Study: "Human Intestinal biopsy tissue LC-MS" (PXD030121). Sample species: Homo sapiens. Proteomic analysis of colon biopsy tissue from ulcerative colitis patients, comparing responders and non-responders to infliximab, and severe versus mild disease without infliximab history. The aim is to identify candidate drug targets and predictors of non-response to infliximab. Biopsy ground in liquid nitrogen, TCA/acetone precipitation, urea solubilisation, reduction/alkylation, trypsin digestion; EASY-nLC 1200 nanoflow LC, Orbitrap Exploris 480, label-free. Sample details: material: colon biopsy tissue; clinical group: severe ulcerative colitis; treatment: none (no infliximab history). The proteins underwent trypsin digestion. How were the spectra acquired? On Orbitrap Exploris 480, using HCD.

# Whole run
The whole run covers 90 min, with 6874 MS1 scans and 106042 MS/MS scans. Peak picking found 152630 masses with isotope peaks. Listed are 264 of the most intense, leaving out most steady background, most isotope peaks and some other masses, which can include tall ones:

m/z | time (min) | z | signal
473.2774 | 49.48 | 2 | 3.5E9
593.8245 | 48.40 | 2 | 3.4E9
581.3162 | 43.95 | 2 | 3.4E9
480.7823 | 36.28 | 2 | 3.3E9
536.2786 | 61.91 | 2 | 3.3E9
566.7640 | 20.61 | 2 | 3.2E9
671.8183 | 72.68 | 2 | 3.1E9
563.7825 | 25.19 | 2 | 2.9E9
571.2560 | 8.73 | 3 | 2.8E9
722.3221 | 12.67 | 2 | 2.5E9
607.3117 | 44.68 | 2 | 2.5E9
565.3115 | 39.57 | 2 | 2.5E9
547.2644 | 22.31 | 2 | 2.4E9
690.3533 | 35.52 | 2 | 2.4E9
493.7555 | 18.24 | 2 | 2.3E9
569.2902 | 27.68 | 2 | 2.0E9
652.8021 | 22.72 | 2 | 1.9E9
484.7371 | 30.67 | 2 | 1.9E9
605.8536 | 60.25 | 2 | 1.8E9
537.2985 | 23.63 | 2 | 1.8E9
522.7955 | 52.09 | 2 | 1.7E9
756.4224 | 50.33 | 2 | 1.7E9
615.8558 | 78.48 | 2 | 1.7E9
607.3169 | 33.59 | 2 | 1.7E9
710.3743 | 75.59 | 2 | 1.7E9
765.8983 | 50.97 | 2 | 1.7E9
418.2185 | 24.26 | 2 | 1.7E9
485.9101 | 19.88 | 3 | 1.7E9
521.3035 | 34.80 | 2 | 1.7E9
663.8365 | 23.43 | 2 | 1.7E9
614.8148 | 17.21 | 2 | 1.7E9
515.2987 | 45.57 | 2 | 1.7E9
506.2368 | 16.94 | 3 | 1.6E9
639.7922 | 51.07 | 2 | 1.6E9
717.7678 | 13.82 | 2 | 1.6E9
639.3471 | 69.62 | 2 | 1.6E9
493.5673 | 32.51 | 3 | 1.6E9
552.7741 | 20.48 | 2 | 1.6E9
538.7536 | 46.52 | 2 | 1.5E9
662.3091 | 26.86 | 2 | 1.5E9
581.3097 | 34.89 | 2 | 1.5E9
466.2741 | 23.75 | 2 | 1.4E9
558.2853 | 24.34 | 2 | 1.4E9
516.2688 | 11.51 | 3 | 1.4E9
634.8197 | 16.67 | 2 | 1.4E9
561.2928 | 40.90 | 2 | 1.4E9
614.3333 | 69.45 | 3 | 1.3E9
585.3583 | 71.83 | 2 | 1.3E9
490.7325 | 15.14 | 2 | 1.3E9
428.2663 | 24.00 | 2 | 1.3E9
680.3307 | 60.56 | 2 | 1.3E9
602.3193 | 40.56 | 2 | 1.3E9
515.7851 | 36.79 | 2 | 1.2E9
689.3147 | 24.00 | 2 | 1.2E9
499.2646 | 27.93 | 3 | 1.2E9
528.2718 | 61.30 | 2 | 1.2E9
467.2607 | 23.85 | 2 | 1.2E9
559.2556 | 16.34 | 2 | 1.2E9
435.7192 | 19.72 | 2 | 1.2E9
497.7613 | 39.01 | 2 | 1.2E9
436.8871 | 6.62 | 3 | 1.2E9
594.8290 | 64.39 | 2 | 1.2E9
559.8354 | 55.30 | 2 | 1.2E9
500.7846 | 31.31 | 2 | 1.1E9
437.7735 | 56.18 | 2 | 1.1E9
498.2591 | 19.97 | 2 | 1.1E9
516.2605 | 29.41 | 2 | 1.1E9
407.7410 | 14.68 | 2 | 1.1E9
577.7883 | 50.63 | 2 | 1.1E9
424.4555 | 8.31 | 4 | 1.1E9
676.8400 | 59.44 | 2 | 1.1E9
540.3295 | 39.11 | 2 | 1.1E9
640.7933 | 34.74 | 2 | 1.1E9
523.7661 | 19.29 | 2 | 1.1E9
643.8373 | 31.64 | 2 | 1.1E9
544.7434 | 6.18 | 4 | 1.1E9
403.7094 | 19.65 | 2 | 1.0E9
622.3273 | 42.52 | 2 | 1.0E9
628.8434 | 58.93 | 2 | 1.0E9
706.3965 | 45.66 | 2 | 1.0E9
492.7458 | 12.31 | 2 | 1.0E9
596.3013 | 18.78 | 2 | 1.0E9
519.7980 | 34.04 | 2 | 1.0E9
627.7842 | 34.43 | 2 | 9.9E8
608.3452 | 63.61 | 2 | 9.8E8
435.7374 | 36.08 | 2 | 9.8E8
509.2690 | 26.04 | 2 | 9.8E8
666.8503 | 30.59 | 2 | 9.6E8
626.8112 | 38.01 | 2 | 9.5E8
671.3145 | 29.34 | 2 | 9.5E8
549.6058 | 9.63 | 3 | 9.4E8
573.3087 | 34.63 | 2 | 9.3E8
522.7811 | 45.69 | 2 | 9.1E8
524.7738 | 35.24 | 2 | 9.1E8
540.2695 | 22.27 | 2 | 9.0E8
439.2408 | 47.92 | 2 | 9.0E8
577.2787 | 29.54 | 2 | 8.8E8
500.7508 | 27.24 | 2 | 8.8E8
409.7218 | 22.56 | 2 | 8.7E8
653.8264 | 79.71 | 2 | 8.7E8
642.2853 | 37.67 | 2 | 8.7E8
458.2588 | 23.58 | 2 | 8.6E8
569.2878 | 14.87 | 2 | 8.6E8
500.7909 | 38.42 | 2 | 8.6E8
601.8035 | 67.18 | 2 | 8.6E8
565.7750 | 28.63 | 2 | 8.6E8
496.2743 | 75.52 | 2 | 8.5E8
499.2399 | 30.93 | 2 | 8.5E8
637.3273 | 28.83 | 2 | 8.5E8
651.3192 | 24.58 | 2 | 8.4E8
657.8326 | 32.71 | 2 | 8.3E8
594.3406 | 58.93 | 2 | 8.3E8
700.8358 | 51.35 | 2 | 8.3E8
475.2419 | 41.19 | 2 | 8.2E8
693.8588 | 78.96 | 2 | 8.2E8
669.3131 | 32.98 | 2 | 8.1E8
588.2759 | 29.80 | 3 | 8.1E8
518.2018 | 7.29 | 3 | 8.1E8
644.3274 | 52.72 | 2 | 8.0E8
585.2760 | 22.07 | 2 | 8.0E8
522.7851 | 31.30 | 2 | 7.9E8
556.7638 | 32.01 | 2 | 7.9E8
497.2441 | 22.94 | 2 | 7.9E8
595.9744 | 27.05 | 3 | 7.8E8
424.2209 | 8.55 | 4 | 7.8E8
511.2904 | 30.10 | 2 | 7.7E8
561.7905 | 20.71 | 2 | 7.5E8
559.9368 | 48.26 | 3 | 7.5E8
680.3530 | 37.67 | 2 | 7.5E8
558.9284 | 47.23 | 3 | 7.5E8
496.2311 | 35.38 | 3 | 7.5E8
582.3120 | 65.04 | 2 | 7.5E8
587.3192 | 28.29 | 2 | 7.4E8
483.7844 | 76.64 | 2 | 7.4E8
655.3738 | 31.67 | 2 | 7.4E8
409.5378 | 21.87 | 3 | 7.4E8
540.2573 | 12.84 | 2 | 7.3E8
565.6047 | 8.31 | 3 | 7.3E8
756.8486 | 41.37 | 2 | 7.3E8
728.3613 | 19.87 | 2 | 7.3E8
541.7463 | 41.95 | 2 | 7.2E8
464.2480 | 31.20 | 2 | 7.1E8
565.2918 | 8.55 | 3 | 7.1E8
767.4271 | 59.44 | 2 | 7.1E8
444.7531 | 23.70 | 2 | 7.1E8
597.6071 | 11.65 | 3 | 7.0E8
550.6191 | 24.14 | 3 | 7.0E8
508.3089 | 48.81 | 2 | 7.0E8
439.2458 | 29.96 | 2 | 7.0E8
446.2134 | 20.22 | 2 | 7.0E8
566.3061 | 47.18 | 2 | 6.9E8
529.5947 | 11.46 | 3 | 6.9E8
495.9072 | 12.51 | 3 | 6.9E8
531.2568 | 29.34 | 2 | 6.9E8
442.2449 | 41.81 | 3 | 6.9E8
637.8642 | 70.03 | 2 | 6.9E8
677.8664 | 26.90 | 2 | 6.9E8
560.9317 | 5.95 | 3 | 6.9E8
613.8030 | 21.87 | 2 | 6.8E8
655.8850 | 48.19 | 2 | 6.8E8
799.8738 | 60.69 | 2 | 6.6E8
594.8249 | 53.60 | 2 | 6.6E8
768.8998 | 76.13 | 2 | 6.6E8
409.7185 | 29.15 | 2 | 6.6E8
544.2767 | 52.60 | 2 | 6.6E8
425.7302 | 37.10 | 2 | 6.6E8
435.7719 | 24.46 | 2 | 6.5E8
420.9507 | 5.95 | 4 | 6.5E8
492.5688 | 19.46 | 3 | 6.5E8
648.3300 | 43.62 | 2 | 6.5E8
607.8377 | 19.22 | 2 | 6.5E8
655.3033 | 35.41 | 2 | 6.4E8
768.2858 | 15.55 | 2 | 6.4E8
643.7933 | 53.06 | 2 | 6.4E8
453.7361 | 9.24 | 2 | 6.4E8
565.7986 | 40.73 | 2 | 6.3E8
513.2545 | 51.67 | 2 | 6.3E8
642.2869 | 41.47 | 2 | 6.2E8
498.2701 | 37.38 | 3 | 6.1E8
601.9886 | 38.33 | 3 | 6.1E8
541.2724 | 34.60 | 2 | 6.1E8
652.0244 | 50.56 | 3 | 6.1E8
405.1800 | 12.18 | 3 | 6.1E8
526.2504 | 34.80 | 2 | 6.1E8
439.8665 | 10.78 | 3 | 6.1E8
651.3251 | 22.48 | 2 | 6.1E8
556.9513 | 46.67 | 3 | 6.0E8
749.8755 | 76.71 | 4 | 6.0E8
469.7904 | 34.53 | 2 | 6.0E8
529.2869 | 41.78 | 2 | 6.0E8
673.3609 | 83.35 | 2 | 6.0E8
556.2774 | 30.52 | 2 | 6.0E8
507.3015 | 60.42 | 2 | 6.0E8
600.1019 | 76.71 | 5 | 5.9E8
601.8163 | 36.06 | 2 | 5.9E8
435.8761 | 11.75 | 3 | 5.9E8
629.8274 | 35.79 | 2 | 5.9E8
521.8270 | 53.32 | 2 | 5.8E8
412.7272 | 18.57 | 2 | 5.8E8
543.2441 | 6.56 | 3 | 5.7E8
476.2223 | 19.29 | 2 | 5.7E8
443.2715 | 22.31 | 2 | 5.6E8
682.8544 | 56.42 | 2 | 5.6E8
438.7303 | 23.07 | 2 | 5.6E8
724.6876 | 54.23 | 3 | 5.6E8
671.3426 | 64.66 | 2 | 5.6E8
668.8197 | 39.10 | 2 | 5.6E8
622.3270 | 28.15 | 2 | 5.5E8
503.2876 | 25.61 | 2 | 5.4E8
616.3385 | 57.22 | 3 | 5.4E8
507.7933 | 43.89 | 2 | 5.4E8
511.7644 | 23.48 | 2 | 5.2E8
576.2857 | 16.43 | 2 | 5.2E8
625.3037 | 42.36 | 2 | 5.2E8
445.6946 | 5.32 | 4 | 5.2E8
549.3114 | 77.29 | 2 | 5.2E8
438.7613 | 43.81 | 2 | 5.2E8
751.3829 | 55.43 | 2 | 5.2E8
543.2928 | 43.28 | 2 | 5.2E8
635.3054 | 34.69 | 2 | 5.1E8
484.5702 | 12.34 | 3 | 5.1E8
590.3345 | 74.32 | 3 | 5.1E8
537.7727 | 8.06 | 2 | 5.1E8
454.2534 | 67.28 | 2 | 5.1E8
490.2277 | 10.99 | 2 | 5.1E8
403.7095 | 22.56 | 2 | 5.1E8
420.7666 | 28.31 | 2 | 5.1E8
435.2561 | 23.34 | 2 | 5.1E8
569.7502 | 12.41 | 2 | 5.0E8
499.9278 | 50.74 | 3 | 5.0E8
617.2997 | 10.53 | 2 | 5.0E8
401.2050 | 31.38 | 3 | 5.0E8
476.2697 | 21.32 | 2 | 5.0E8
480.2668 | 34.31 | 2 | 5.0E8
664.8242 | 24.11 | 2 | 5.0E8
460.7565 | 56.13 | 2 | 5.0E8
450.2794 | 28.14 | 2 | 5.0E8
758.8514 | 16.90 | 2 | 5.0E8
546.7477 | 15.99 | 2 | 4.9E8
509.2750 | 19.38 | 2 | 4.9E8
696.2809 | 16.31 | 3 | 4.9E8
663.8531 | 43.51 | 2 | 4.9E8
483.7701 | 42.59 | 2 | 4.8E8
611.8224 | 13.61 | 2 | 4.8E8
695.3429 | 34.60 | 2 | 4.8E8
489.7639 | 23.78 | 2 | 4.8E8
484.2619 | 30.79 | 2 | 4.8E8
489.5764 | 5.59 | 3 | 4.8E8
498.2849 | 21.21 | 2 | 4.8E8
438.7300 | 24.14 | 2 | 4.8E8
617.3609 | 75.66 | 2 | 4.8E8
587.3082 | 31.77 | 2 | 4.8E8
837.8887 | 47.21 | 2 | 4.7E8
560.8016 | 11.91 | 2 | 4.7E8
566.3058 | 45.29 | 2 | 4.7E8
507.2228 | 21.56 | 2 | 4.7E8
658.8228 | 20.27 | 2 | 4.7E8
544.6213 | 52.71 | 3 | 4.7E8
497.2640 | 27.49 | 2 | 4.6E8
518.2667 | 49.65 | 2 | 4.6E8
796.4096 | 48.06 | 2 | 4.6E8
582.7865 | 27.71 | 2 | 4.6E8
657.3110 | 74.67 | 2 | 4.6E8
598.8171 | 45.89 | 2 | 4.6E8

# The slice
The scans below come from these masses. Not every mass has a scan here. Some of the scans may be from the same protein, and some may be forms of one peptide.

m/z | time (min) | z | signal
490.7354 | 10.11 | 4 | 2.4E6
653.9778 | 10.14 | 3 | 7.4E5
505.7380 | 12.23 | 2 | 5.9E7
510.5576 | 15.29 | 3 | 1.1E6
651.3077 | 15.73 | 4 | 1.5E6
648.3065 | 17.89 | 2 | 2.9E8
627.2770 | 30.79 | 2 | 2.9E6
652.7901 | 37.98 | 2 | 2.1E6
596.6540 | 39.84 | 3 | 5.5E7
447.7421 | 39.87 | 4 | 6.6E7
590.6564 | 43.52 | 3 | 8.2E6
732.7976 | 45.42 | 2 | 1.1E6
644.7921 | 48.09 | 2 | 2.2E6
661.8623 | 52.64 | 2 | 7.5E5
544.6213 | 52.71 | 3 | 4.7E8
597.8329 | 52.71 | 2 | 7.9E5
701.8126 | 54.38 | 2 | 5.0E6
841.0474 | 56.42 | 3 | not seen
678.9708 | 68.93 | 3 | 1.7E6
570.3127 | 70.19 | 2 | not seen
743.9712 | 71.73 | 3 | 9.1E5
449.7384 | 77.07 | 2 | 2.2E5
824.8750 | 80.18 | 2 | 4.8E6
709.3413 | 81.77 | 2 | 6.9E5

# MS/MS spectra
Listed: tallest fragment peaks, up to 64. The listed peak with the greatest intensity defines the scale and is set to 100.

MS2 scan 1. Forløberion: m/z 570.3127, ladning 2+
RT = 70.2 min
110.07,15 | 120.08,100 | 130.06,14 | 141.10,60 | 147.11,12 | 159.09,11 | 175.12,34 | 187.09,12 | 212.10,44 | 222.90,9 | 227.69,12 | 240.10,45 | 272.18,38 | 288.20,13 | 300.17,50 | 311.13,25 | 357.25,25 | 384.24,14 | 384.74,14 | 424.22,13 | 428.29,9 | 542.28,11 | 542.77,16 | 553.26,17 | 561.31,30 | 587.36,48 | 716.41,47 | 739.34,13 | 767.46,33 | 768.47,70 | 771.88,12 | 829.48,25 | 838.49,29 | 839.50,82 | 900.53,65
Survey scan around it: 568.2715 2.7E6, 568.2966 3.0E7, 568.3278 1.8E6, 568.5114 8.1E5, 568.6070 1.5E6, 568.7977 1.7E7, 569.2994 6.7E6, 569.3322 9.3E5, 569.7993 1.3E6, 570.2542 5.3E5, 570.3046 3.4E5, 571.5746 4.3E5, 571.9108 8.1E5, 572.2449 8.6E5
Putative peptide: QE[-18.0106]ALEWLIR
Certainty: 0.90
Runners-up: nothing close
Fragment ions: Imm-W at 159.09; y1 at 175.12; a2 at 212.10; b2 at 240.10; internal-WL-CO at 272.18; y2 at 288.20; internal-WL at 300.17; b3 at 311.13; b4 at 424.22; b5 at 553.26; precursor-H2O++ at 561.31; y4 at 587.36; y5 at 716.41; b6 at 739.34; y6 at 829.48; y7 at 900.53

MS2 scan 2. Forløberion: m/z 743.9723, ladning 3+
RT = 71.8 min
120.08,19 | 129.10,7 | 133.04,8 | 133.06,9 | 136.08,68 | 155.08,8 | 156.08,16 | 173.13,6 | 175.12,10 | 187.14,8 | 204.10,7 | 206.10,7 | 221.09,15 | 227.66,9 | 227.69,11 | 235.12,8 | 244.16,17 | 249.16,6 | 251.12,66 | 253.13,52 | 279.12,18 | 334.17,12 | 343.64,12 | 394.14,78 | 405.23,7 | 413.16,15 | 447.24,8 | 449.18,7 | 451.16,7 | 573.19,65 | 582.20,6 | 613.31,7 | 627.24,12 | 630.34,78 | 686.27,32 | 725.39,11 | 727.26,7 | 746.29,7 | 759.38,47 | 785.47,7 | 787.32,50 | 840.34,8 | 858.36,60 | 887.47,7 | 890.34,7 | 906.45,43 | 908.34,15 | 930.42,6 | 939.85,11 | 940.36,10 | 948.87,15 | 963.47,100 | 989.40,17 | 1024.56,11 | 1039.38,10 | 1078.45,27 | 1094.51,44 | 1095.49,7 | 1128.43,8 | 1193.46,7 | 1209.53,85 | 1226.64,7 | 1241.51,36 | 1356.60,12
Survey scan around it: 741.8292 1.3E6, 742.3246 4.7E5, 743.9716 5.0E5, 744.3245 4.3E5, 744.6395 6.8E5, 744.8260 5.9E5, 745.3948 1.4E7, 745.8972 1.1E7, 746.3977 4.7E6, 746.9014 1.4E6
Putative peptide: YGIPGSIC[+57.0215]DDYMATLC[+57.0215]C[+57.0215]PH
Certainty: 0.99
Runners-up: nothing close
Fragment ions: Imm-C(cam) at 133.04; Imm-Y at 136.08; y1 at 156.08; b2 at 221.09; y2-H2O at 235.12; y2 at 253.13; b3 at 334.17; y5++ at 343.64; y3 at 413.16; y4 at 573.19; y5 at 686.27; y6 at 787.32; y7-H2O at 840.34; y7 at 858.36; y16++ at 948.87; y8 at 989.40; b10 at 1078.45; b11 at 1241.51

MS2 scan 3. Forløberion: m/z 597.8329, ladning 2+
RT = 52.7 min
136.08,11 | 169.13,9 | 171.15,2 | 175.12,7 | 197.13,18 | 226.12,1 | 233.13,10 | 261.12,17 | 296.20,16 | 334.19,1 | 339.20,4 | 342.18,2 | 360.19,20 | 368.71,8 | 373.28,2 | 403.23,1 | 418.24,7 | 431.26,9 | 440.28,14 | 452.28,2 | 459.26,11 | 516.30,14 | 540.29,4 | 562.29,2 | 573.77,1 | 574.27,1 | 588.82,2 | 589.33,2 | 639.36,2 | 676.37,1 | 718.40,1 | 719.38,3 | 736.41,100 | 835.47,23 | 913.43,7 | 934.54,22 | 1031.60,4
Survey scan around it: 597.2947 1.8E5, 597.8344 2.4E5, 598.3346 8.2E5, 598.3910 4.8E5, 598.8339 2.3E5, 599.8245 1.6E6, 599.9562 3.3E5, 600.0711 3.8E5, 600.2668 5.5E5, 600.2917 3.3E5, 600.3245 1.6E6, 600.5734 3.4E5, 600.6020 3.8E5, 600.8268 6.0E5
Putative peptide: YPVVPVHLDR
Certainty: 0.99
Runners-up: nothing close
Fragment ions: Imm-Y at 136.08; internal-PV-CO at 169.13; y1 at 175.12; internal-PV at 197.13; a2 at 233.13; b2 at 261.12; internal-PVV at 296.20; internal-PVH at 334.19; b3-H2O at 342.18; b3 at 360.19; y6++ at 368.71; y3 at 403.23; y7++ at 418.24; a4 at 431.26; b4 at 459.26; y9++ at 516.30; y4 at 540.29; internal-PVHLD at 562.29; precursor-NH3++ at 589.33; y5 at 639.36; y6-H2O at 718.40; y6-NH3 at 719.38; y6 at 736.41; y7 at 835.47; y8 at 934.54; y9 at 1031.60

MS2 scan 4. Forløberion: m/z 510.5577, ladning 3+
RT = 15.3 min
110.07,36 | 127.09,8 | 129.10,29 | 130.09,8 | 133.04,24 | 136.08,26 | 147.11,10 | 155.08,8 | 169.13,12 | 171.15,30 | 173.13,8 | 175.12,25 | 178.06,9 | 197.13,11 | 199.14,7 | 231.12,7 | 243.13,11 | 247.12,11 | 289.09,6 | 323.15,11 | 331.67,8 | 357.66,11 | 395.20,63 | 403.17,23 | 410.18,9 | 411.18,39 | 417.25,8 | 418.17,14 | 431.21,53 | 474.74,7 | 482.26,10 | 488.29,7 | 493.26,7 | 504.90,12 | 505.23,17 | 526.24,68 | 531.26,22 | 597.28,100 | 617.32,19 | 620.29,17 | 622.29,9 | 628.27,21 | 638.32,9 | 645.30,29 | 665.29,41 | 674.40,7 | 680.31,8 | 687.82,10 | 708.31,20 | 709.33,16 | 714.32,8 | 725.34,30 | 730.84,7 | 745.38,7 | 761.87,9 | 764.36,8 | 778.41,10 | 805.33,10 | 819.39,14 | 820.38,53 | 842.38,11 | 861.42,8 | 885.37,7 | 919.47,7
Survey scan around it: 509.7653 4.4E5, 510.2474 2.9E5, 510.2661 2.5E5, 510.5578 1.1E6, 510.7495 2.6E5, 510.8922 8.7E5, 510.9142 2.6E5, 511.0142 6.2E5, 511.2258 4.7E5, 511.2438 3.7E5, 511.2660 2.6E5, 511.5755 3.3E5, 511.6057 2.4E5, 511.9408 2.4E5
Putative peptide: KC[+57.0215]ELNC[+57.0215]QAMGYR
Certainty: 0.99
Runners-up: nothing close
Fragment ions: Imm-C(cam) at 133.04; Imm-Y at 136.08; y1 at 175.12; internal-EL at 243.13; internal-C[+57.0215]Q at 289.09; b5++ at 323.15; y3 at 395.20; b6++ at 403.17; b3 at 418.17; y4 at 526.24; b4 at 531.26; y5 at 597.28; b5-NH3 at 628.27; b5 at 645.30; y6-NH3 at 708.31; y6 at 725.34; b6 at 805.33; y7 at 885.37

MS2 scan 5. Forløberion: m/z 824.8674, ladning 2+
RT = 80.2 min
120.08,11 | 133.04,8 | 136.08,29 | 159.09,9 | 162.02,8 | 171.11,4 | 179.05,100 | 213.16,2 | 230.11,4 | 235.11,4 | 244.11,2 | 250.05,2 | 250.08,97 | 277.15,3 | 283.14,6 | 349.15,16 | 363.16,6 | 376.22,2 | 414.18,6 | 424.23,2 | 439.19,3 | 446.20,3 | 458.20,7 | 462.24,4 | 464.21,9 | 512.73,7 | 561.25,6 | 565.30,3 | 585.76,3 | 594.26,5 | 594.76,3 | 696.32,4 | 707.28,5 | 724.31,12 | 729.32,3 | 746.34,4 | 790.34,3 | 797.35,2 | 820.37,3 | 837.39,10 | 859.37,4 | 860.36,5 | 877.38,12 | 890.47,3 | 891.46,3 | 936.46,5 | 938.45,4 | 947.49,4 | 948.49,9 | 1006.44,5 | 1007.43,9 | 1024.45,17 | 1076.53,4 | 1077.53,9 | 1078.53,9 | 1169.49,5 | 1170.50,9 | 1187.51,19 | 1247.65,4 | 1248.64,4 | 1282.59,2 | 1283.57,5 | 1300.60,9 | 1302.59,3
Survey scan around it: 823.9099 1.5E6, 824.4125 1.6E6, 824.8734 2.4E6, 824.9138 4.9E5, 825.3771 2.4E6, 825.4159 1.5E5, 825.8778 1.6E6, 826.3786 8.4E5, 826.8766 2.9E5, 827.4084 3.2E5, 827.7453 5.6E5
Putative peptide: YAQTPANMFYIVAC[+57.0215]
Certainty: 0.90
Runners-up: nothing close
Fragment ions: Imm-F at 120.08; Imm-C(cam) at 133.04; Imm-Y at 136.08; internal-VA at 171.11; y1 at 179.05; internal-IV at 213.16; internal-QT at 230.11; b2 at 235.11; y2 at 250.08; internal-YI at 277.15; internal-PAN at 283.14; y3 at 349.15; b3 at 363.16; internal-YIV at 376.22; internal-PANM at 414.18; b4-H2O at 446.20; y4 at 462.24; b4 at 464.21; internal-PANMF at 561.25; internal-PANMFY at 724.31; b7-NH3 at 729.32; b7 at 746.34; b8-H2O at 859.37; b8-NH3 at 860.36; b8 at 877.38; b9-H2O at 1006.44; b9-NH3 at 1007.43; b9 at 1024.45; b10 at 1187.51; b11-H2O at 1282.59; b11-NH3 at 1283.57; b11 at 1300.60

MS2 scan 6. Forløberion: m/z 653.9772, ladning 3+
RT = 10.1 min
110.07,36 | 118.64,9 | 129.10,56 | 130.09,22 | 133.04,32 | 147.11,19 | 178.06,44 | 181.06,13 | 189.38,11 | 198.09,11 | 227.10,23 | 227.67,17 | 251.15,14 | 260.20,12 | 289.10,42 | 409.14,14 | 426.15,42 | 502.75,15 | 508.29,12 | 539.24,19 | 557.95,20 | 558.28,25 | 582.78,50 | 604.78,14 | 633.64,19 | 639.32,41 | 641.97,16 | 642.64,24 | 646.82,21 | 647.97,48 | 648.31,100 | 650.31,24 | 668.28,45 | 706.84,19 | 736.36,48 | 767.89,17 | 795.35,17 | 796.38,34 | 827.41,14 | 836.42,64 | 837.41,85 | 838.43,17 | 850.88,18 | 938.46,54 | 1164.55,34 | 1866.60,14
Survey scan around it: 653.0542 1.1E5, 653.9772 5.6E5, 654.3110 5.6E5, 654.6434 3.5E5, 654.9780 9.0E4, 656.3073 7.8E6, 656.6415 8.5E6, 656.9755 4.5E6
Putative peptide: C[+57.0215]QHLEKPETTSTC[+57.0215]QLK
Certainty: 0.99
Runners-up: nothing close
Fragment ions: Imm-H at 110.07; y1-H2O at 129.10; y1-NH3 at 130.09; a1 at 133.04; y1 at 147.11; internal-PE at 227.10; internal-HL at 251.15; y2 at 260.20; b2 at 289.10; b3-NH3 at 409.14; b3 at 426.15; internal-HLEK at 508.29; b4 at 539.24; y14+++ at 557.95; y14+++ isotope at 558.28; y10++ at 582.78; y11++ at 646.82; precursor-H2O+++ at 647.97; precursor-NH3+++ at 648.31; b5 at 668.28; b12++ at 706.84; y6 at 736.36; y13++ at 767.89; b6 at 796.38; y14-H2O++ at 827.41; y14++ at 836.42; y7 at 837.41; b14++ at 850.88; y8 at 938.46; y10 at 1164.55

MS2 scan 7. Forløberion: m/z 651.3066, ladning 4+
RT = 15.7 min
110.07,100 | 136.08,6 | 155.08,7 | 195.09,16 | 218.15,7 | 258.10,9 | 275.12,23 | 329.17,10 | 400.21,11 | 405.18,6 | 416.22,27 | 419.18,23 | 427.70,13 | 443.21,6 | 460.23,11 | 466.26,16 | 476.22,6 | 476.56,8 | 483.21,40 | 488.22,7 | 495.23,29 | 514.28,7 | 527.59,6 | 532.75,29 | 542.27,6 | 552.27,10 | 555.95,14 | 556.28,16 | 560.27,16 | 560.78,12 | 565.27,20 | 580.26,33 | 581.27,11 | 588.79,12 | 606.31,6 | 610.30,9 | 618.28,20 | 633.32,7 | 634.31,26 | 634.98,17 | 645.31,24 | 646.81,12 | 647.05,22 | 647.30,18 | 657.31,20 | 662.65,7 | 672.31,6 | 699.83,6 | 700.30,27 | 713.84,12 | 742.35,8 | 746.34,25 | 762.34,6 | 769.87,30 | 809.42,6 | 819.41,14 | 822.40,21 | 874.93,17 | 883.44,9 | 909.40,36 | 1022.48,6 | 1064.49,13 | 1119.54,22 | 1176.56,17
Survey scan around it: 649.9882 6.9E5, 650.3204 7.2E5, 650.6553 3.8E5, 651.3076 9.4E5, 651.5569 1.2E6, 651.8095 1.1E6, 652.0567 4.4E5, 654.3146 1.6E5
Putative peptide: HGYSSPAHQVPQHGPLYQSDSGPR
Certainty: 0.99
Runners-up: nothing close
Fragment ions: Imm-H at 110.07; Imm-Y at 136.08; internal-GP at 155.08; b2 at 195.09; y4 at 416.22; b8++ at 419.18; b13+++ at 476.22; b13+++ isotope at 476.56; b9++ at 483.21; b14+++ at 495.23; b15+++ at 527.59; b10++ at 532.75; y10++ at 560.27; b16+++ at 565.27; b11++ at 581.27; y11++ at 588.79; y6 at 618.28; y17+++ at 634.98; b12++ at 645.31; precursor-H2O++++ at 646.81; precursor-NH3++++ at 647.05; precursor-NH3++++ isotope at 647.30; y12++ at 657.31; b7 at 700.30; b13++ at 713.84; b14++ at 742.35; y7 at 746.34; y14++ at 769.87; y15++ at 819.41; y23+++ at 822.40; y16-NH3++ at 874.93; y16++ at 883.44; y8 at 909.40; y9 at 1022.48; b10 at 1064.49; y10 at 1119.54; y11 at 1176.56

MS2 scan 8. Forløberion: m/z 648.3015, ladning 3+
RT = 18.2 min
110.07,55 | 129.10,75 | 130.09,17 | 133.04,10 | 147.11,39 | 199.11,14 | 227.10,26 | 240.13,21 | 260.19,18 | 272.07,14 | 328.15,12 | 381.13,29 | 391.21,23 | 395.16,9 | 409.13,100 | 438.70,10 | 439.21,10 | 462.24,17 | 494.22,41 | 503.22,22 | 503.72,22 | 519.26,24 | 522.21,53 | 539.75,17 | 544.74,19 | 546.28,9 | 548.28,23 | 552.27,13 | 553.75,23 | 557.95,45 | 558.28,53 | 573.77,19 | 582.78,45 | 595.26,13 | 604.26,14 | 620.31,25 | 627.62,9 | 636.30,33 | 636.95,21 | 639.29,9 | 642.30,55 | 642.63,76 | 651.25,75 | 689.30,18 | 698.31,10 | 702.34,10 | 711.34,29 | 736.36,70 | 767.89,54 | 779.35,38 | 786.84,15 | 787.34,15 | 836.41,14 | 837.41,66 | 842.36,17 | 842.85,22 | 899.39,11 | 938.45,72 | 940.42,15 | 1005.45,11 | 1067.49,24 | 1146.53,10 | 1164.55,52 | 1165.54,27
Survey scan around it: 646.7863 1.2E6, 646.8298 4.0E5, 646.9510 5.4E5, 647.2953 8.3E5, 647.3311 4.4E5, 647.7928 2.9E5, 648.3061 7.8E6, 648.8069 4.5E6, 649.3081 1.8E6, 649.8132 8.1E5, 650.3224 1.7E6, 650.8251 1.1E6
Against scan 6, this peptide measures about 17.03 Da lighter. Recurring here: scan 6's y6, y7, y8, y10, y10++, y13++, y14++ and y14+++. Shifted by that mass: that scan's b2 to 272.07, b3 to 409.13, b4 to 522.21, b5 to 651.25, b6 to 779.35.
Putative peptide: C[+57.0215]Q[-17.0265]HLEKPETTSTC[+57.0215]QLK
Certainty: 0.90
Runners-up: nothing close
Fragment ions: Imm-H at 110.07; y1-H2O at 129.10; y1-NH3 at 130.09; a1 at 133.04; y1 at 147.11; internal-PE-CO at 199.11; internal-PE at 227.10; y2 at 260.19; b2 at 272.07; internal-PET at 328.15; a3 at 381.13; b3 at 409.13; b7++ at 438.70; b8-H2O++ at 494.22; b8++ at 503.22; b8++ isotope at 503.72; b4 at 522.21; b9-H2O++ at 544.74; y4 at 548.28; b9++ at 553.75; y14+++ at 557.95; y14+++ isotope at 558.28; y10-H2O++ at 573.77; y10++ at 582.78; b10-H2O++ at 595.26; b10++ at 604.26; precursor-H2O+++ at 642.30; precursor-NH3+++ at 642.63; b5 at 651.25; b12-H2O++ at 689.30; b12++ at 698.31; y12-H2O++ at 702.34; y12++ at 711.34; y6 at 736.36; y13++ at 767.89; b6 at 779.35; y14++ at 836.41; y7 at 837.41; b14++ at 842.36; y8 at 938.45; b8 at 1005.45; y9 at 1067.49; y10-H2O at 1146.53; y10 at 1164.55

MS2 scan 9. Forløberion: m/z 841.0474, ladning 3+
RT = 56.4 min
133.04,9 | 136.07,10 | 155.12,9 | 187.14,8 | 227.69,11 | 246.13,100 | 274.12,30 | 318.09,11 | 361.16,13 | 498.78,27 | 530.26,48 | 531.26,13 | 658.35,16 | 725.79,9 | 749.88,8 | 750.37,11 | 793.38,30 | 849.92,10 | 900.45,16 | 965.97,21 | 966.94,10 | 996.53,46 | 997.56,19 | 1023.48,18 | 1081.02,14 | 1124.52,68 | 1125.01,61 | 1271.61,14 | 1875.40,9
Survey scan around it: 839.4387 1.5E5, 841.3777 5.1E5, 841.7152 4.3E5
Putative peptide: C[+57.0215]LSDDMTLSNLC[+57.0215]DPQLKPEER
Certainty: 0.99
Runners-up: nothing close
Fragment ions: a1 at 133.04; a2 at 246.13; b2 at 274.12; internal-SDD at 318.09; b3 at 361.16; y8++ at 498.78; y4 at 530.26; y5 at 658.35; y12++ at 749.88; y13++ at 793.38; y14++ at 849.92; y15++ at 900.45; y16++ at 965.97; y8 at 996.53; y17++ at 1023.48; y19++ at 1124.52; y10 at 1271.61

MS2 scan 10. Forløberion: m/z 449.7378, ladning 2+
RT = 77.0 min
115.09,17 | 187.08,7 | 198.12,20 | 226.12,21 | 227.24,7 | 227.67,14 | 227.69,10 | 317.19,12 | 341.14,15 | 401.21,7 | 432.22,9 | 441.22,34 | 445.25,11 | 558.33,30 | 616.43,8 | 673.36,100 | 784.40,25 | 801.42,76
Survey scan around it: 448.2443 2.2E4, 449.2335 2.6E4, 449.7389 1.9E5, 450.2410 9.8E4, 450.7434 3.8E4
Putative peptide: PQDLQAAR
Certainty: 0.99
Runners-up: nothing close
Fragment ions: a2 at 198.12; b2 at 226.12; y3 at 317.19; b3 at 341.14; y7++ at 401.21; precursor-NH3++ at 441.22; y4 at 445.25; y5 at 558.33; y6 at 673.36; y7-NH3 at 784.40; y7 at 801.42

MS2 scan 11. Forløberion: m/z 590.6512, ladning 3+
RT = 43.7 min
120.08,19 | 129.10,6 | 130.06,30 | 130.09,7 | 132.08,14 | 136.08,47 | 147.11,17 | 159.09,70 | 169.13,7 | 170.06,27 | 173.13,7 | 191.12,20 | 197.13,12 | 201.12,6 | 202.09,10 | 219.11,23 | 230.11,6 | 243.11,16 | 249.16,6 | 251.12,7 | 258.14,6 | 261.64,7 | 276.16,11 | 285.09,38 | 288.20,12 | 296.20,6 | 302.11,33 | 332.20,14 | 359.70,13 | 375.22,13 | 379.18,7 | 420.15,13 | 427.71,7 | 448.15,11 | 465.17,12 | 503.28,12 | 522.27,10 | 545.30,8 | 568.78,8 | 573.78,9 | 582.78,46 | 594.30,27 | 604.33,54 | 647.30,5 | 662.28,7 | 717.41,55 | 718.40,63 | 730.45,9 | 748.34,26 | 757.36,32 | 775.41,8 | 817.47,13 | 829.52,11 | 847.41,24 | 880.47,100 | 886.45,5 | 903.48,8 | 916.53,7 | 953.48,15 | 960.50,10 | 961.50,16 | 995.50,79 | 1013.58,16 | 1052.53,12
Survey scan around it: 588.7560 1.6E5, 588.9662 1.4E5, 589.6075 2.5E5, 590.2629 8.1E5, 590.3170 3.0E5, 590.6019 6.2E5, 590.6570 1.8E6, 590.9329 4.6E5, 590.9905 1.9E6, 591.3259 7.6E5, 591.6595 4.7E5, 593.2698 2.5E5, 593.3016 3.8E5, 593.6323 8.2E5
Putative peptide: RDPPQYPVVPVHLD[-18.0106]R
Certainty: 0.35
Runners-up: nothing close
Fragment ions: Imm-Y at 136.08; y4++ at 261.64; internal-PVV at 296.20; y6++ at 359.70; b6++ at 379.18; b7++ at 427.71; y4 at 522.27; b5 at 594.30; y5-NH3 at 604.33; y6 at 718.40; b6 at 757.36; y7 at 817.47; y8 at 916.53; b8 at 953.48; y9 at 1013.58; b9 at 1052.53

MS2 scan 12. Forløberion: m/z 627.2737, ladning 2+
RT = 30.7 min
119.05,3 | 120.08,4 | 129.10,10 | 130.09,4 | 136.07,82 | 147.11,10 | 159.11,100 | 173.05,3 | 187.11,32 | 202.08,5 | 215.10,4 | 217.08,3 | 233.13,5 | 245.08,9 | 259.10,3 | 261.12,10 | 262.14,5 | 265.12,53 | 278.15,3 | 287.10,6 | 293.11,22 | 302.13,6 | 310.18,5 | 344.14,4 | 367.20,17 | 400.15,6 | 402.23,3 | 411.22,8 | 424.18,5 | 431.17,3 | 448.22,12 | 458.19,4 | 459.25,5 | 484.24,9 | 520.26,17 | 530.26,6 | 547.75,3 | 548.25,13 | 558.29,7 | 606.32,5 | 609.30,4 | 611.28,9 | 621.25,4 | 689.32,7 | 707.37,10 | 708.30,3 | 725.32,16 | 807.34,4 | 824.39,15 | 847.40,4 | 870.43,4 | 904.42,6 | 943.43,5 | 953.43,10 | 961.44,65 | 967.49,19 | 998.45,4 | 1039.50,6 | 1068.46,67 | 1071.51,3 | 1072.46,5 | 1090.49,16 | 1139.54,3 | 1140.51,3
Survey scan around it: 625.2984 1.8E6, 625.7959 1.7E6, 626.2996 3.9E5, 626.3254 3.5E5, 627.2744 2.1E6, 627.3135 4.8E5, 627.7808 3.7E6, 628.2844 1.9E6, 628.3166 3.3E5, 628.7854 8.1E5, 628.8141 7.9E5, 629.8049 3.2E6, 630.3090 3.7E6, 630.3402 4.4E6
Putative peptide: YEGGGTMFTYK
Certainty: 0.99
Runners-up: nothing close
Fragment ions: Imm-F at 120.08; y1-H2O at 129.10; y1-NH3 at 130.09; Imm-Y at 136.07; y1 at 147.11; a2 at 265.12; b2 at 293.11; y2 at 310.18; y3 at 411.22; y4 at 558.29; y5 at 689.32; y7 at 847.40; y8 at 904.42; y9-H2O at 943.43; y9 at 961.44; y10-H2O at 1072.46; y10 at 1090.49

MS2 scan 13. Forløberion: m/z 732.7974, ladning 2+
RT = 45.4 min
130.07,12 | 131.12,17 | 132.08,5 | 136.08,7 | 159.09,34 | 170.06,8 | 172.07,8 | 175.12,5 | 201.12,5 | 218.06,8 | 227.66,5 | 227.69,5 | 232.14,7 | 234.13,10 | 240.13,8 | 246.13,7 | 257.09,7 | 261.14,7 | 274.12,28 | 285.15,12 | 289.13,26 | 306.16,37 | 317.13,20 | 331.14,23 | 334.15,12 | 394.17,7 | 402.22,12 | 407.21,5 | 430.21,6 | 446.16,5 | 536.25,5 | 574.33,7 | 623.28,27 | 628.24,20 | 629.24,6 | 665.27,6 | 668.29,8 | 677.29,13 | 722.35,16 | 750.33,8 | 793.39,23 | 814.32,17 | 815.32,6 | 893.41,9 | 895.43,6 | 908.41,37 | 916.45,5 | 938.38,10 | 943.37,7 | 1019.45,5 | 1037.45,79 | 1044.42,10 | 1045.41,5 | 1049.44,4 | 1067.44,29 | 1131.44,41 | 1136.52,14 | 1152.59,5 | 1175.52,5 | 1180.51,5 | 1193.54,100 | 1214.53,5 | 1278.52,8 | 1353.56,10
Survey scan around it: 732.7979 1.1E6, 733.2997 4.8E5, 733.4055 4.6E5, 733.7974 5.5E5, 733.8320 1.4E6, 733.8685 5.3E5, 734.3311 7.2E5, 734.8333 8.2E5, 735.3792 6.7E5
Putative peptide: WFSTEWSM[+15.9949]C[+57.0215]SK
Certainty: 0.99
Runners-up: nothing close
Fragment ions: Imm-W at 159.09; a2 at 306.16; b2 at 334.15; y3 at 394.17; y5 at 628.24; y6-CH4SO at 750.33; y6 at 814.32; y7 at 943.37; y8 at 1044.42; y9-CH4SO at 1067.44; y9 at 1131.44; y10-CH4SO at 1214.53; y10 at 1278.52

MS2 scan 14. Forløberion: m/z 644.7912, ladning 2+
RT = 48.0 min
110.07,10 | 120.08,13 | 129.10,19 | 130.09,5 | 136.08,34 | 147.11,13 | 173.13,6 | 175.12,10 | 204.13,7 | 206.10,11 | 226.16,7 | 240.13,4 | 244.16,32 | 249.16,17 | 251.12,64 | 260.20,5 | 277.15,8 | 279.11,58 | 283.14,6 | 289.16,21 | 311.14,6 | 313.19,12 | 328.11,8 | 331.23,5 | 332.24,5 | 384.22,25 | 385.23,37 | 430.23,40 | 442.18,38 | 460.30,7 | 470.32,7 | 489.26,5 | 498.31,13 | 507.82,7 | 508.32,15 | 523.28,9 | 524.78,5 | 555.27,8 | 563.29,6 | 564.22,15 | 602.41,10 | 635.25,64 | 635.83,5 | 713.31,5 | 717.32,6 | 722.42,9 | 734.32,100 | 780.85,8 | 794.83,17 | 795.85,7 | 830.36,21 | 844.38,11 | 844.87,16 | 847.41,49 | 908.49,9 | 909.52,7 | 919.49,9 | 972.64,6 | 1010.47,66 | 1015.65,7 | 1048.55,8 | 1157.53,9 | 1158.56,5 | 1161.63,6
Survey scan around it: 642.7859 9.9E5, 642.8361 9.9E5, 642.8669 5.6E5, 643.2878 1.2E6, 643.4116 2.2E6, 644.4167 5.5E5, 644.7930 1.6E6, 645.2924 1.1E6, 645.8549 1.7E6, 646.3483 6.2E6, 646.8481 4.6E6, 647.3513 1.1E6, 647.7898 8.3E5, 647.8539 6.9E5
Putative peptide: MFYIVAC[+57.0215]DNR
Certainty: 0.99
Runners-up: nothing close
Fragment ions: Imm-F at 120.08; Imm-Y at 136.08; y1 at 175.12; internal-YI-CO at 249.16; a2 at 251.12; internal-YI at 277.15; b2 at 279.11; internal-FY-CO at 283.14; y2 at 289.16; internal-FY at 311.14; b3 at 442.18; y4 at 564.22; y5 at 635.25; y6 at 734.32; y7 at 847.41; y8 at 1010.47; y9 at 1157.53

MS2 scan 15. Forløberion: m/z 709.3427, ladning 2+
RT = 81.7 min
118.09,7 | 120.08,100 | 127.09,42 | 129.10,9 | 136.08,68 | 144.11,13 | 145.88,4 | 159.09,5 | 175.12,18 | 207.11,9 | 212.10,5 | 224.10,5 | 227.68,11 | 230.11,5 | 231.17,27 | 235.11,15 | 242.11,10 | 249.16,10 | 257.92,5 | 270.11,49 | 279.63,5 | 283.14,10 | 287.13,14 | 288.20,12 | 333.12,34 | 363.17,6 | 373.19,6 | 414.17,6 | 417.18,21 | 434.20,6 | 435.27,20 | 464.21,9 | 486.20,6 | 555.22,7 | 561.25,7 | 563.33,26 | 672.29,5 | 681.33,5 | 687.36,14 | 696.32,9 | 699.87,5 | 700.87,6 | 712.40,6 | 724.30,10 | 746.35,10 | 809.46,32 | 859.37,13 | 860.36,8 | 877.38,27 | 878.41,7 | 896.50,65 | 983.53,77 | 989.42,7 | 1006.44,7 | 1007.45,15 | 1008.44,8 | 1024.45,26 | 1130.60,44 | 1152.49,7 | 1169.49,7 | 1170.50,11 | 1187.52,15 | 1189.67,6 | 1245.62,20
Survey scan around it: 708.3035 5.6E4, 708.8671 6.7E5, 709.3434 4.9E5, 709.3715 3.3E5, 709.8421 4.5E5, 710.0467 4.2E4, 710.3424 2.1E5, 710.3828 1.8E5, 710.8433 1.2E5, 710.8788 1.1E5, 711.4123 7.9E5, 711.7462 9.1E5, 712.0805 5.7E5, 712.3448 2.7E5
Relative to scan 5, the neutral mass is about 231.05 Da lighter. The peaks in common include scan 5's b2, b3, b4, b7, b8, b9 and b10.
Putative peptide: YAQTPANMFYIV
Certainty: 0.99
Runners-up: nothing close
Fragment ions: y1 at 118.09; Imm-F at 120.08; Imm-Y at 136.08; a2 at 207.11; y2 at 231.17; b2 at 235.11; internal-PAN at 283.14; b3 at 363.17; b4 at 464.21; internal-PANMF at 561.25; b7 at 746.35; b8-H2O at 859.37; b8-NH3 at 860.36; b8 at 877.38; b9-H2O at 1006.44; b9 at 1024.45; b10-H2O at 1169.49; b10-NH3 at 1170.50; b10 at 1187.52

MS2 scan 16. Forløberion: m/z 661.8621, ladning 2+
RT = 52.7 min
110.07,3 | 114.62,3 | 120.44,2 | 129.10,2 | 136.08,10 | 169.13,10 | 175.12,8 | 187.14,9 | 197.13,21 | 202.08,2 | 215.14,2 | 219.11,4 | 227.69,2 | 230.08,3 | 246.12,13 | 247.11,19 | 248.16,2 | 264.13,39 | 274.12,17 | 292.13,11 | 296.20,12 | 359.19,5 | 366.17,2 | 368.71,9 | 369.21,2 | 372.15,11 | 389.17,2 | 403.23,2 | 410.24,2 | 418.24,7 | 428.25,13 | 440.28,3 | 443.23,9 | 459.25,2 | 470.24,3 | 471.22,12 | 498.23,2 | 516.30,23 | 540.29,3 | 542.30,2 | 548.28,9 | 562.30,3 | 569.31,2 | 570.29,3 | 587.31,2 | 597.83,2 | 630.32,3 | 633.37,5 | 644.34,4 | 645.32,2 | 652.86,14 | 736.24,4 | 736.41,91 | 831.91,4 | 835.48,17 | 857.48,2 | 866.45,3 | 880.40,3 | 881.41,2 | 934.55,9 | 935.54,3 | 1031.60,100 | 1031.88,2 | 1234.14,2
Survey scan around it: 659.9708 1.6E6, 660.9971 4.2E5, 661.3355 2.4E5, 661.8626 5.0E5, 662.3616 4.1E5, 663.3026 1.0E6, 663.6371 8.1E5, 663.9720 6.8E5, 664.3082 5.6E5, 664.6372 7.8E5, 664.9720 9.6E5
Relative to scan 3, the neutral mass is about 128.06 Da heavier. The peaks in common include scan 3's y4, y6, y6++, y7, y7++, y8, y9 and y9++. Moved by the same mass: scan 3's b4 to 587.31 (b5 here).
Putative peptide: QYPVVPVHLDR
Certainty: 0.99
Runners-up: nothing close
Fragment ions: Imm-H at 110.07; Imm-Y at 136.08; internal-PV-CO at 169.13; y1 at 175.12; internal-PV at 197.13; a2 at 264.13; b2-H2O at 274.12; b2 at 292.13; internal-PVV at 296.20; internal-HLD at 366.17; y6++ at 368.71; b3-NH3 at 372.15; y3 at 403.23; y7++ at 418.24; b4-H2O at 470.24; b4-NH3 at 471.22; y9++ at 516.30; y4 at 540.29; internal-PVHLD at 562.30; b5-H2O at 569.31; b5-NH3 at 570.29; b5 at 587.31; y10++ at 597.83; precursor-H2O++ at 652.86; y6 at 736.41; y7 at 835.48; y8 at 934.55; y9 at 1031.60

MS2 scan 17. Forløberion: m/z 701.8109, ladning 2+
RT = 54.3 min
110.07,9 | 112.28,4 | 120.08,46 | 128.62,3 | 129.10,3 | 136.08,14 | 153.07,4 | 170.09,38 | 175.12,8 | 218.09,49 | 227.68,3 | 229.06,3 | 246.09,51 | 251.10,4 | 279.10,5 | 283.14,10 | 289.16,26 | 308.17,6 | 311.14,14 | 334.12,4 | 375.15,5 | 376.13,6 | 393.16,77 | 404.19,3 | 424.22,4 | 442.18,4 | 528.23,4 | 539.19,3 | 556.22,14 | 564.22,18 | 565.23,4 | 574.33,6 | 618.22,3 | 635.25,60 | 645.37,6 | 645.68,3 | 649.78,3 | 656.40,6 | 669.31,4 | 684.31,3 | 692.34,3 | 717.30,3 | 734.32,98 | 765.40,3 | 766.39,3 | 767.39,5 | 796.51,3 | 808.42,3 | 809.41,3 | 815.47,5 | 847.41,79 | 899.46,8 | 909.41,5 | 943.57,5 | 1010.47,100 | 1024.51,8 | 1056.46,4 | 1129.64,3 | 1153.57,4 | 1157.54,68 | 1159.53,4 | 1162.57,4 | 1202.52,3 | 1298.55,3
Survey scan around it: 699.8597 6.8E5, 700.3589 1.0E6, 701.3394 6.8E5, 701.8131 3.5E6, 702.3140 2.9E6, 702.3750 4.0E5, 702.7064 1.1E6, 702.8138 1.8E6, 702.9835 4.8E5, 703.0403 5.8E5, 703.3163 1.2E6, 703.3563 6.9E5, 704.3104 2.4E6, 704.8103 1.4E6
Against scan 14, this peptide measures about 114.04 Da heavier. Recurring here: that scan's y1, y2, y4, y5, y6, y7, y8 and y9. Moved by the same mass: that scan's b2 to 393.16 (b3 here), b3 to 556.22 (b4 here).
Putative peptide: NMFYIVAC[+57.0215]DNR
Certainty: 0.99
Runners-up: nothing close
Fragment ions: Imm-F at 120.08; Imm-Y at 136.08; y1 at 175.12; a2 at 218.09; b2-NH3 at 229.06; b2 at 246.09; internal-FY-CO at 283.14; y2 at 289.16; internal-FY at 311.14; b3-H2O at 375.15; b3-NH3 at 376.13; b3 at 393.16; y3 at 404.19; internal-FYI at 424.22; internal-MFY at 442.18; a4 at 528.23; b4-NH3 at 539.19; b4 at 556.22; y4 at 564.22; y5-NH3 at 618.22; y5 at 635.25; y6-NH3 at 717.30; y6 at 734.32; y7 at 847.41; y8 at 1010.47; y9 at 1157.54

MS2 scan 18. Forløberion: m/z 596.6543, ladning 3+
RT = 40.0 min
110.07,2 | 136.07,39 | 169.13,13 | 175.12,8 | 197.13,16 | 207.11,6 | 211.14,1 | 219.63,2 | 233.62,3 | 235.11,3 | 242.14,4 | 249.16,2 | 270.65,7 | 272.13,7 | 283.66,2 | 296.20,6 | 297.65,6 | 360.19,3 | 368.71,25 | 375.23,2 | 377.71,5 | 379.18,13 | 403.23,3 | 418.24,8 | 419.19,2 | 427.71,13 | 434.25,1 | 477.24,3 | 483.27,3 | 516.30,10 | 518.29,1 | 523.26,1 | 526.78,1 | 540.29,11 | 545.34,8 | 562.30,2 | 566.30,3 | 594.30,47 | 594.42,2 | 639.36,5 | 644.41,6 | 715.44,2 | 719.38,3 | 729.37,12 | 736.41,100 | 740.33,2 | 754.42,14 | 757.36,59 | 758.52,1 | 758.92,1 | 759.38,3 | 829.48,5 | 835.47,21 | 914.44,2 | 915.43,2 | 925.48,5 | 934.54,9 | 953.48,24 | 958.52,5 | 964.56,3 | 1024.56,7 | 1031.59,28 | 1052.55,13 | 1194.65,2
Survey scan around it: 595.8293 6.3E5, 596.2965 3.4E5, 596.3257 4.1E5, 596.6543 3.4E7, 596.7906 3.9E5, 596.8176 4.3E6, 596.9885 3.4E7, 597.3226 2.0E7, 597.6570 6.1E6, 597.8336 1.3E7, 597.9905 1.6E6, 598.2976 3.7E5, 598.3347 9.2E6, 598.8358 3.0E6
Relative to scan 16, this peptide measures about 465.23 Da heavier. Shared peaks include scan 16's y4, y6, y6++, y7, y7++, y8, y9 and y9++. Moved by the same mass: that scan's b2 to 757.36 (b6 here), b5 to 1052.55 (b9 here).
Putative peptide: RDPPQYPVVPVHLDR
Certainty: 0.99
Runners-up: nothing close
Fragment ions: Imm-H at 110.07; Imm-Y at 136.07; internal-PV-CO at 169.13; y1 at 175.12; internal-PV at 197.13; b4++ at 233.62; y4++ at 270.65; b2 at 272.13; internal-PVV at 296.20; b5++ at 297.65; y6-NH3++ at 360.19; y6++ at 368.71; b6++ at 379.18; y3 at 403.23; y7++ at 418.24; b7-NH3++ at 419.19; b7++ at 427.71; b8++ at 477.24; y9++ at 516.30; y4-NH3 at 523.26; b9++ at 526.78; y4 at 540.29; internal-PVHLD at 562.30; b10-H2O++ at 566.30; b5 at 594.30; y5 at 639.36; y6-NH3 at 719.38; a6 at 729.37; y6 at 736.41; b6-NH3 at 740.33; b6 at 757.36; y13++ at 758.92; y7 at 835.47; a8 at 925.48; y8 at 934.54; b8 at 953.48; a9 at 1024.56; y9 at 1031.59; b9 at 1052.55; y10 at 1194.65

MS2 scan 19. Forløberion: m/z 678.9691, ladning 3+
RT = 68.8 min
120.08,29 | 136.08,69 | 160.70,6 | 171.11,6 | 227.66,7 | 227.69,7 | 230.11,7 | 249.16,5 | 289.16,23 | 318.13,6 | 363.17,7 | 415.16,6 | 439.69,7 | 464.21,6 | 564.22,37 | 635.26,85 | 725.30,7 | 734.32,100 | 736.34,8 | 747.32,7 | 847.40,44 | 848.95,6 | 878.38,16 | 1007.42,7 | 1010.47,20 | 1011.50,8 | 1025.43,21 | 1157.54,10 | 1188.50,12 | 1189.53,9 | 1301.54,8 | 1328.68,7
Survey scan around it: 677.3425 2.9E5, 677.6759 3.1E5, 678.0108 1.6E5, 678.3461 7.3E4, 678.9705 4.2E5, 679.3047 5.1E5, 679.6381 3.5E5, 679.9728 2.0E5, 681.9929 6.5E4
Compared with scan 17, the neutral mass is about 632.28 Da heavier. Shared peaks include that scan's y2, y4, y5, y6, y7, y8 and y9. Shifted by that mass: scan 17's b2 to 878.38 (b8 here), b3 to 1025.43 (b9 here), b4 to 1188.50 (b10 here).
Putative peptide: YAQTPAN[+0.9840]MFYIVAC[+57.0215]DNR
Certainty: 0.90
Runners-up: nothing close
Fragment ions: Imm-F at 120.08; Imm-Y at 136.08; internal-VA at 171.11; internal-QT at 230.11; y2 at 289.16; y5++ at 318.13; b3 at 363.17; b4 at 464.21; y4 at 564.22; y5 at 635.26; y6 at 734.32; y7 at 847.40; b8 at 878.38; b9-H2O at 1007.42; y8 at 1010.47; b9 at 1025.43; y9 at 1157.54; b10 at 1188.50

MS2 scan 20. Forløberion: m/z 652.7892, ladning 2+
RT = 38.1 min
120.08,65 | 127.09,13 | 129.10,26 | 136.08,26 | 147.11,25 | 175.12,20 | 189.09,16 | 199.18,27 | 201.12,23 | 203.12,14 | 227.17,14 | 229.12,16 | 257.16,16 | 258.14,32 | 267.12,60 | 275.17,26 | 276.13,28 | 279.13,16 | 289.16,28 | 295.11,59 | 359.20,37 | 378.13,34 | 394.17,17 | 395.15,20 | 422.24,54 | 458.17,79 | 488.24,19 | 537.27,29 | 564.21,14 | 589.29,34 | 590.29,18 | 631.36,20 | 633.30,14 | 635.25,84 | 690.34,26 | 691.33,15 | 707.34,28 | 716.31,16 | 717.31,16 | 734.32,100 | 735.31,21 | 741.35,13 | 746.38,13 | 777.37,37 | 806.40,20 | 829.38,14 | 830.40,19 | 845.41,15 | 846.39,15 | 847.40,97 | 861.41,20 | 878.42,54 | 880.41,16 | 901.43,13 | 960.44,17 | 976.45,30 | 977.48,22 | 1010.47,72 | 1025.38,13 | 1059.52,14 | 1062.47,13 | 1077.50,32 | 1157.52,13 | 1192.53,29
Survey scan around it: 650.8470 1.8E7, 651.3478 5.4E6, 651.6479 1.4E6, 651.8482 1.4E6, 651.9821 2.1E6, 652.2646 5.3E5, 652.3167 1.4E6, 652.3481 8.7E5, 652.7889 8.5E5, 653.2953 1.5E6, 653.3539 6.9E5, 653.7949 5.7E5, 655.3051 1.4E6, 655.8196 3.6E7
Relative to scan 14, this peptide measures about 16.00 Da heavier. Shared peaks include that scan's y1, y2, y4, y5, y6, y7 and y8. Moved by the same mass: scan 14's b2 to 295.11, b3 to 458.17.
Putative peptide: M[+15.9949]FYIVAC[+57.0215]DNR
Certainty: 0.99
Runners-up: nothing close
Fragment ions: Imm-F at 120.08; Imm-Y at 136.08; y1 at 175.12; a2 at 267.12; y2 at 289.16; b2 at 295.11; b3 at 458.17; y4 at 564.21; y5 at 635.25; y6-H2O at 716.31; y6 at 734.32; y7 at 847.40; y8 at 1010.47

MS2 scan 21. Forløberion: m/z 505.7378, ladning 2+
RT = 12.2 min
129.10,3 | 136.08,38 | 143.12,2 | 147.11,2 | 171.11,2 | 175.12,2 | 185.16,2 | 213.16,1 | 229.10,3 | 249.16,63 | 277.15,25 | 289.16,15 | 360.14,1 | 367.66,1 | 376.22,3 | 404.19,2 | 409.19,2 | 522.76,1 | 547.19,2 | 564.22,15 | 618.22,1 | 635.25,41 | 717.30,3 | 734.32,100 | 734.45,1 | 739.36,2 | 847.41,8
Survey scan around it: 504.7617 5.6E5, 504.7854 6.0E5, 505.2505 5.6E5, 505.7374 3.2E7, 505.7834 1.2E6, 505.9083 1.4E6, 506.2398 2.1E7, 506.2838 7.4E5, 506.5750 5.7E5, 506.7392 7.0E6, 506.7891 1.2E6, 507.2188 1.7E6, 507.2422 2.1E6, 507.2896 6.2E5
Against scan 14, this peptide measures about 278.11 Da lighter. The peaks in common include that scan's y1, y2, y4, y5, y6 and y7.
Putative peptide: YIVAC[+57.0215]DNR
Certainty: 0.99
Runners-up: nothing close
Fragment ions: Imm-Y at 136.08; internal-VA-CO at 143.12; internal-VA at 171.11; y1 at 175.12; internal-IV-CO at 185.16; internal-IV at 213.16; a2 at 249.16; b2 at 277.15; y2 at 289.16; y6++ at 367.66; b3 at 376.22; y3 at 404.19; y4-NH3 at 547.19; y4 at 564.22; y5-NH3 at 618.22; y5 at 635.25; y6-NH3 at 717.30; y6 at 734.32; y7 at 847.41

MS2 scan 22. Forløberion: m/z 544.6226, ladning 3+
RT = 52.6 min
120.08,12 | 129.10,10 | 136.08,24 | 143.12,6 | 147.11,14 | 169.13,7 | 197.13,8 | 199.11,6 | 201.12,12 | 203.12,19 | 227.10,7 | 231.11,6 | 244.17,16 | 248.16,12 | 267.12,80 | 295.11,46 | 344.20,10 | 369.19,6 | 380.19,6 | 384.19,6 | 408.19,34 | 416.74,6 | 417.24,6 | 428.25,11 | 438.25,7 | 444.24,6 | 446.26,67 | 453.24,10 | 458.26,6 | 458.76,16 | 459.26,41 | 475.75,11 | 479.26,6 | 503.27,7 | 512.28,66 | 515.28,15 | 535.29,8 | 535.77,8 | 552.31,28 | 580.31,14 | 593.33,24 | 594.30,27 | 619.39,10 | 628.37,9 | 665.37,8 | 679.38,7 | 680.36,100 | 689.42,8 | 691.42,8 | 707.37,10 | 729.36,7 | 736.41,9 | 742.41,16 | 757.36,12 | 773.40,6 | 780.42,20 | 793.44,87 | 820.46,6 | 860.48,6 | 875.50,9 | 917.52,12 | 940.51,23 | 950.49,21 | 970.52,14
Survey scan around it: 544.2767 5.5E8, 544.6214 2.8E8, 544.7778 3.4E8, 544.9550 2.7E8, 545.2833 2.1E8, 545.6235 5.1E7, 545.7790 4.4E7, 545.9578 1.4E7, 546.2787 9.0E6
Compared with scan 18, this peptide measures about 156.10 Da lighter. Recurring here: that scan's b5 and b6. Moved by the same mass, divided by the ion's charge: that scan's y4 to 384.19 (y3 here), y6 to 580.31 (y5 here), y7 to 679.38 (y6 here), y9 to 875.50 (y8 here), y9++ to 438.25 (y8++ here).
Putative peptide: RDPPQYPVVPVHLD
Certainty: 0.70
Runners-up: nothing close
Fragment ions: Imm-Y at 136.08; b3 at 369.19; y3 at 384.19; y8++ at 438.25; y5 at 580.31; b5 at 594.30; y6 at 679.38; a6 at 729.36; b6 at 757.36; y8 at 875.50

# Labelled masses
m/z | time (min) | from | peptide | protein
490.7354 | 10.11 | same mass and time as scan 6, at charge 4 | C[+57.0215]QHLEKPETTSTC[+57.0215]QLK | THSD4
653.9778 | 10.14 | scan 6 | C[+57.0215]QHLEKPETTSTC[+57.0215]QLK | THSD4
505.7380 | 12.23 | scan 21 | YIVAC[+57.0215]DNR | RNASE2
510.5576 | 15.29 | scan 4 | KC[+57.0215]ELNC[+57.0215]QAMGYR | THSD4
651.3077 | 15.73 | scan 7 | HGYSSPAHQVPQHGPLYQSDSGPR | THSD4
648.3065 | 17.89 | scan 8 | C[+57.0215]Q[-17.0265]HLEKPETTSTC[+57.0215]QLK | THSD4
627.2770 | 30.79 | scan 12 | YEGGGTMFTYK | THSD4
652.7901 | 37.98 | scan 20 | M[+15.9949]FYIVAC[+57.0215]DNR | RNASE2
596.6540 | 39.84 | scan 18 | RDPPQYPVVPVHLDR | RNASE2
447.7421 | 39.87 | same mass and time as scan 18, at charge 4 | RDPPQYPVVPVHLDR | RNASE2
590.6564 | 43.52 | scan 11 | RDPPQYPVVPVHLD[-18.0106]R (only a guess) | RNASE2, if the peptide is right
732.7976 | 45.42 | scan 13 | WFSTEWSM[+15.9949]C[+57.0215]SK | THSD4
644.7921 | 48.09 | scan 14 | MFYIVAC[+57.0215]DNR | RNASE2
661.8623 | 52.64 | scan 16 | QYPVVPVHLDR | RNASE2
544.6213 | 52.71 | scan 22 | RDPPQYPVVPVHLD (uncertain) | RNASE2, if the peptide is right
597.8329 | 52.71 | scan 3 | YPVVPVHLDR | RNASE2
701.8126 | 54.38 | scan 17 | NMFYIVAC[+57.0215]DNR | RNASE2
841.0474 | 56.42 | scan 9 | C[+57.0215]LSDDMTLSNLC[+57.0215]DPQLKPEER | THSD4
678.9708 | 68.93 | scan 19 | YAQTPAN[+0.9840]MFYIVAC[+57.0215]DNR | RNASE2
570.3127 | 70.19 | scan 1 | QE[-18.0106]ALEWLIR | XPNPEP1
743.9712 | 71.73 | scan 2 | YGIPGSIC[+57.0215]DDYMATLC[+57.0215]C[+57.0215]PH | PLAC8
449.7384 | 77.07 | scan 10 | PQDLQAAR | CLDN3 (or a close relative)
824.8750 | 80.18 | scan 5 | YAQTPANMFYIVAC[+57.0215] | RNASE2
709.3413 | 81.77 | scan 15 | YAQTPANMFYIV | RNASE2

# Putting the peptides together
- Scans 3, 5, 14, 15, 16, 17, 18, 19, 20 and 21: 9 peptides of Non-secretory ribonuclease (RNASE2, P10153). These scans cover residues 125-141 and 145-159 of its 161 residues. Scans 11 and 22 may belong here too.
- Scans 4, 6, 7, 8, 9, 12 and 13: 6 peptides of Thrombospondin type-1 domain-containing protein 4 (THSD4, Q6ZMP0). These scans cover residues 209-232, 344-355, 475-485, 719-734, 916-926 and 939-959 of its 1018 residues.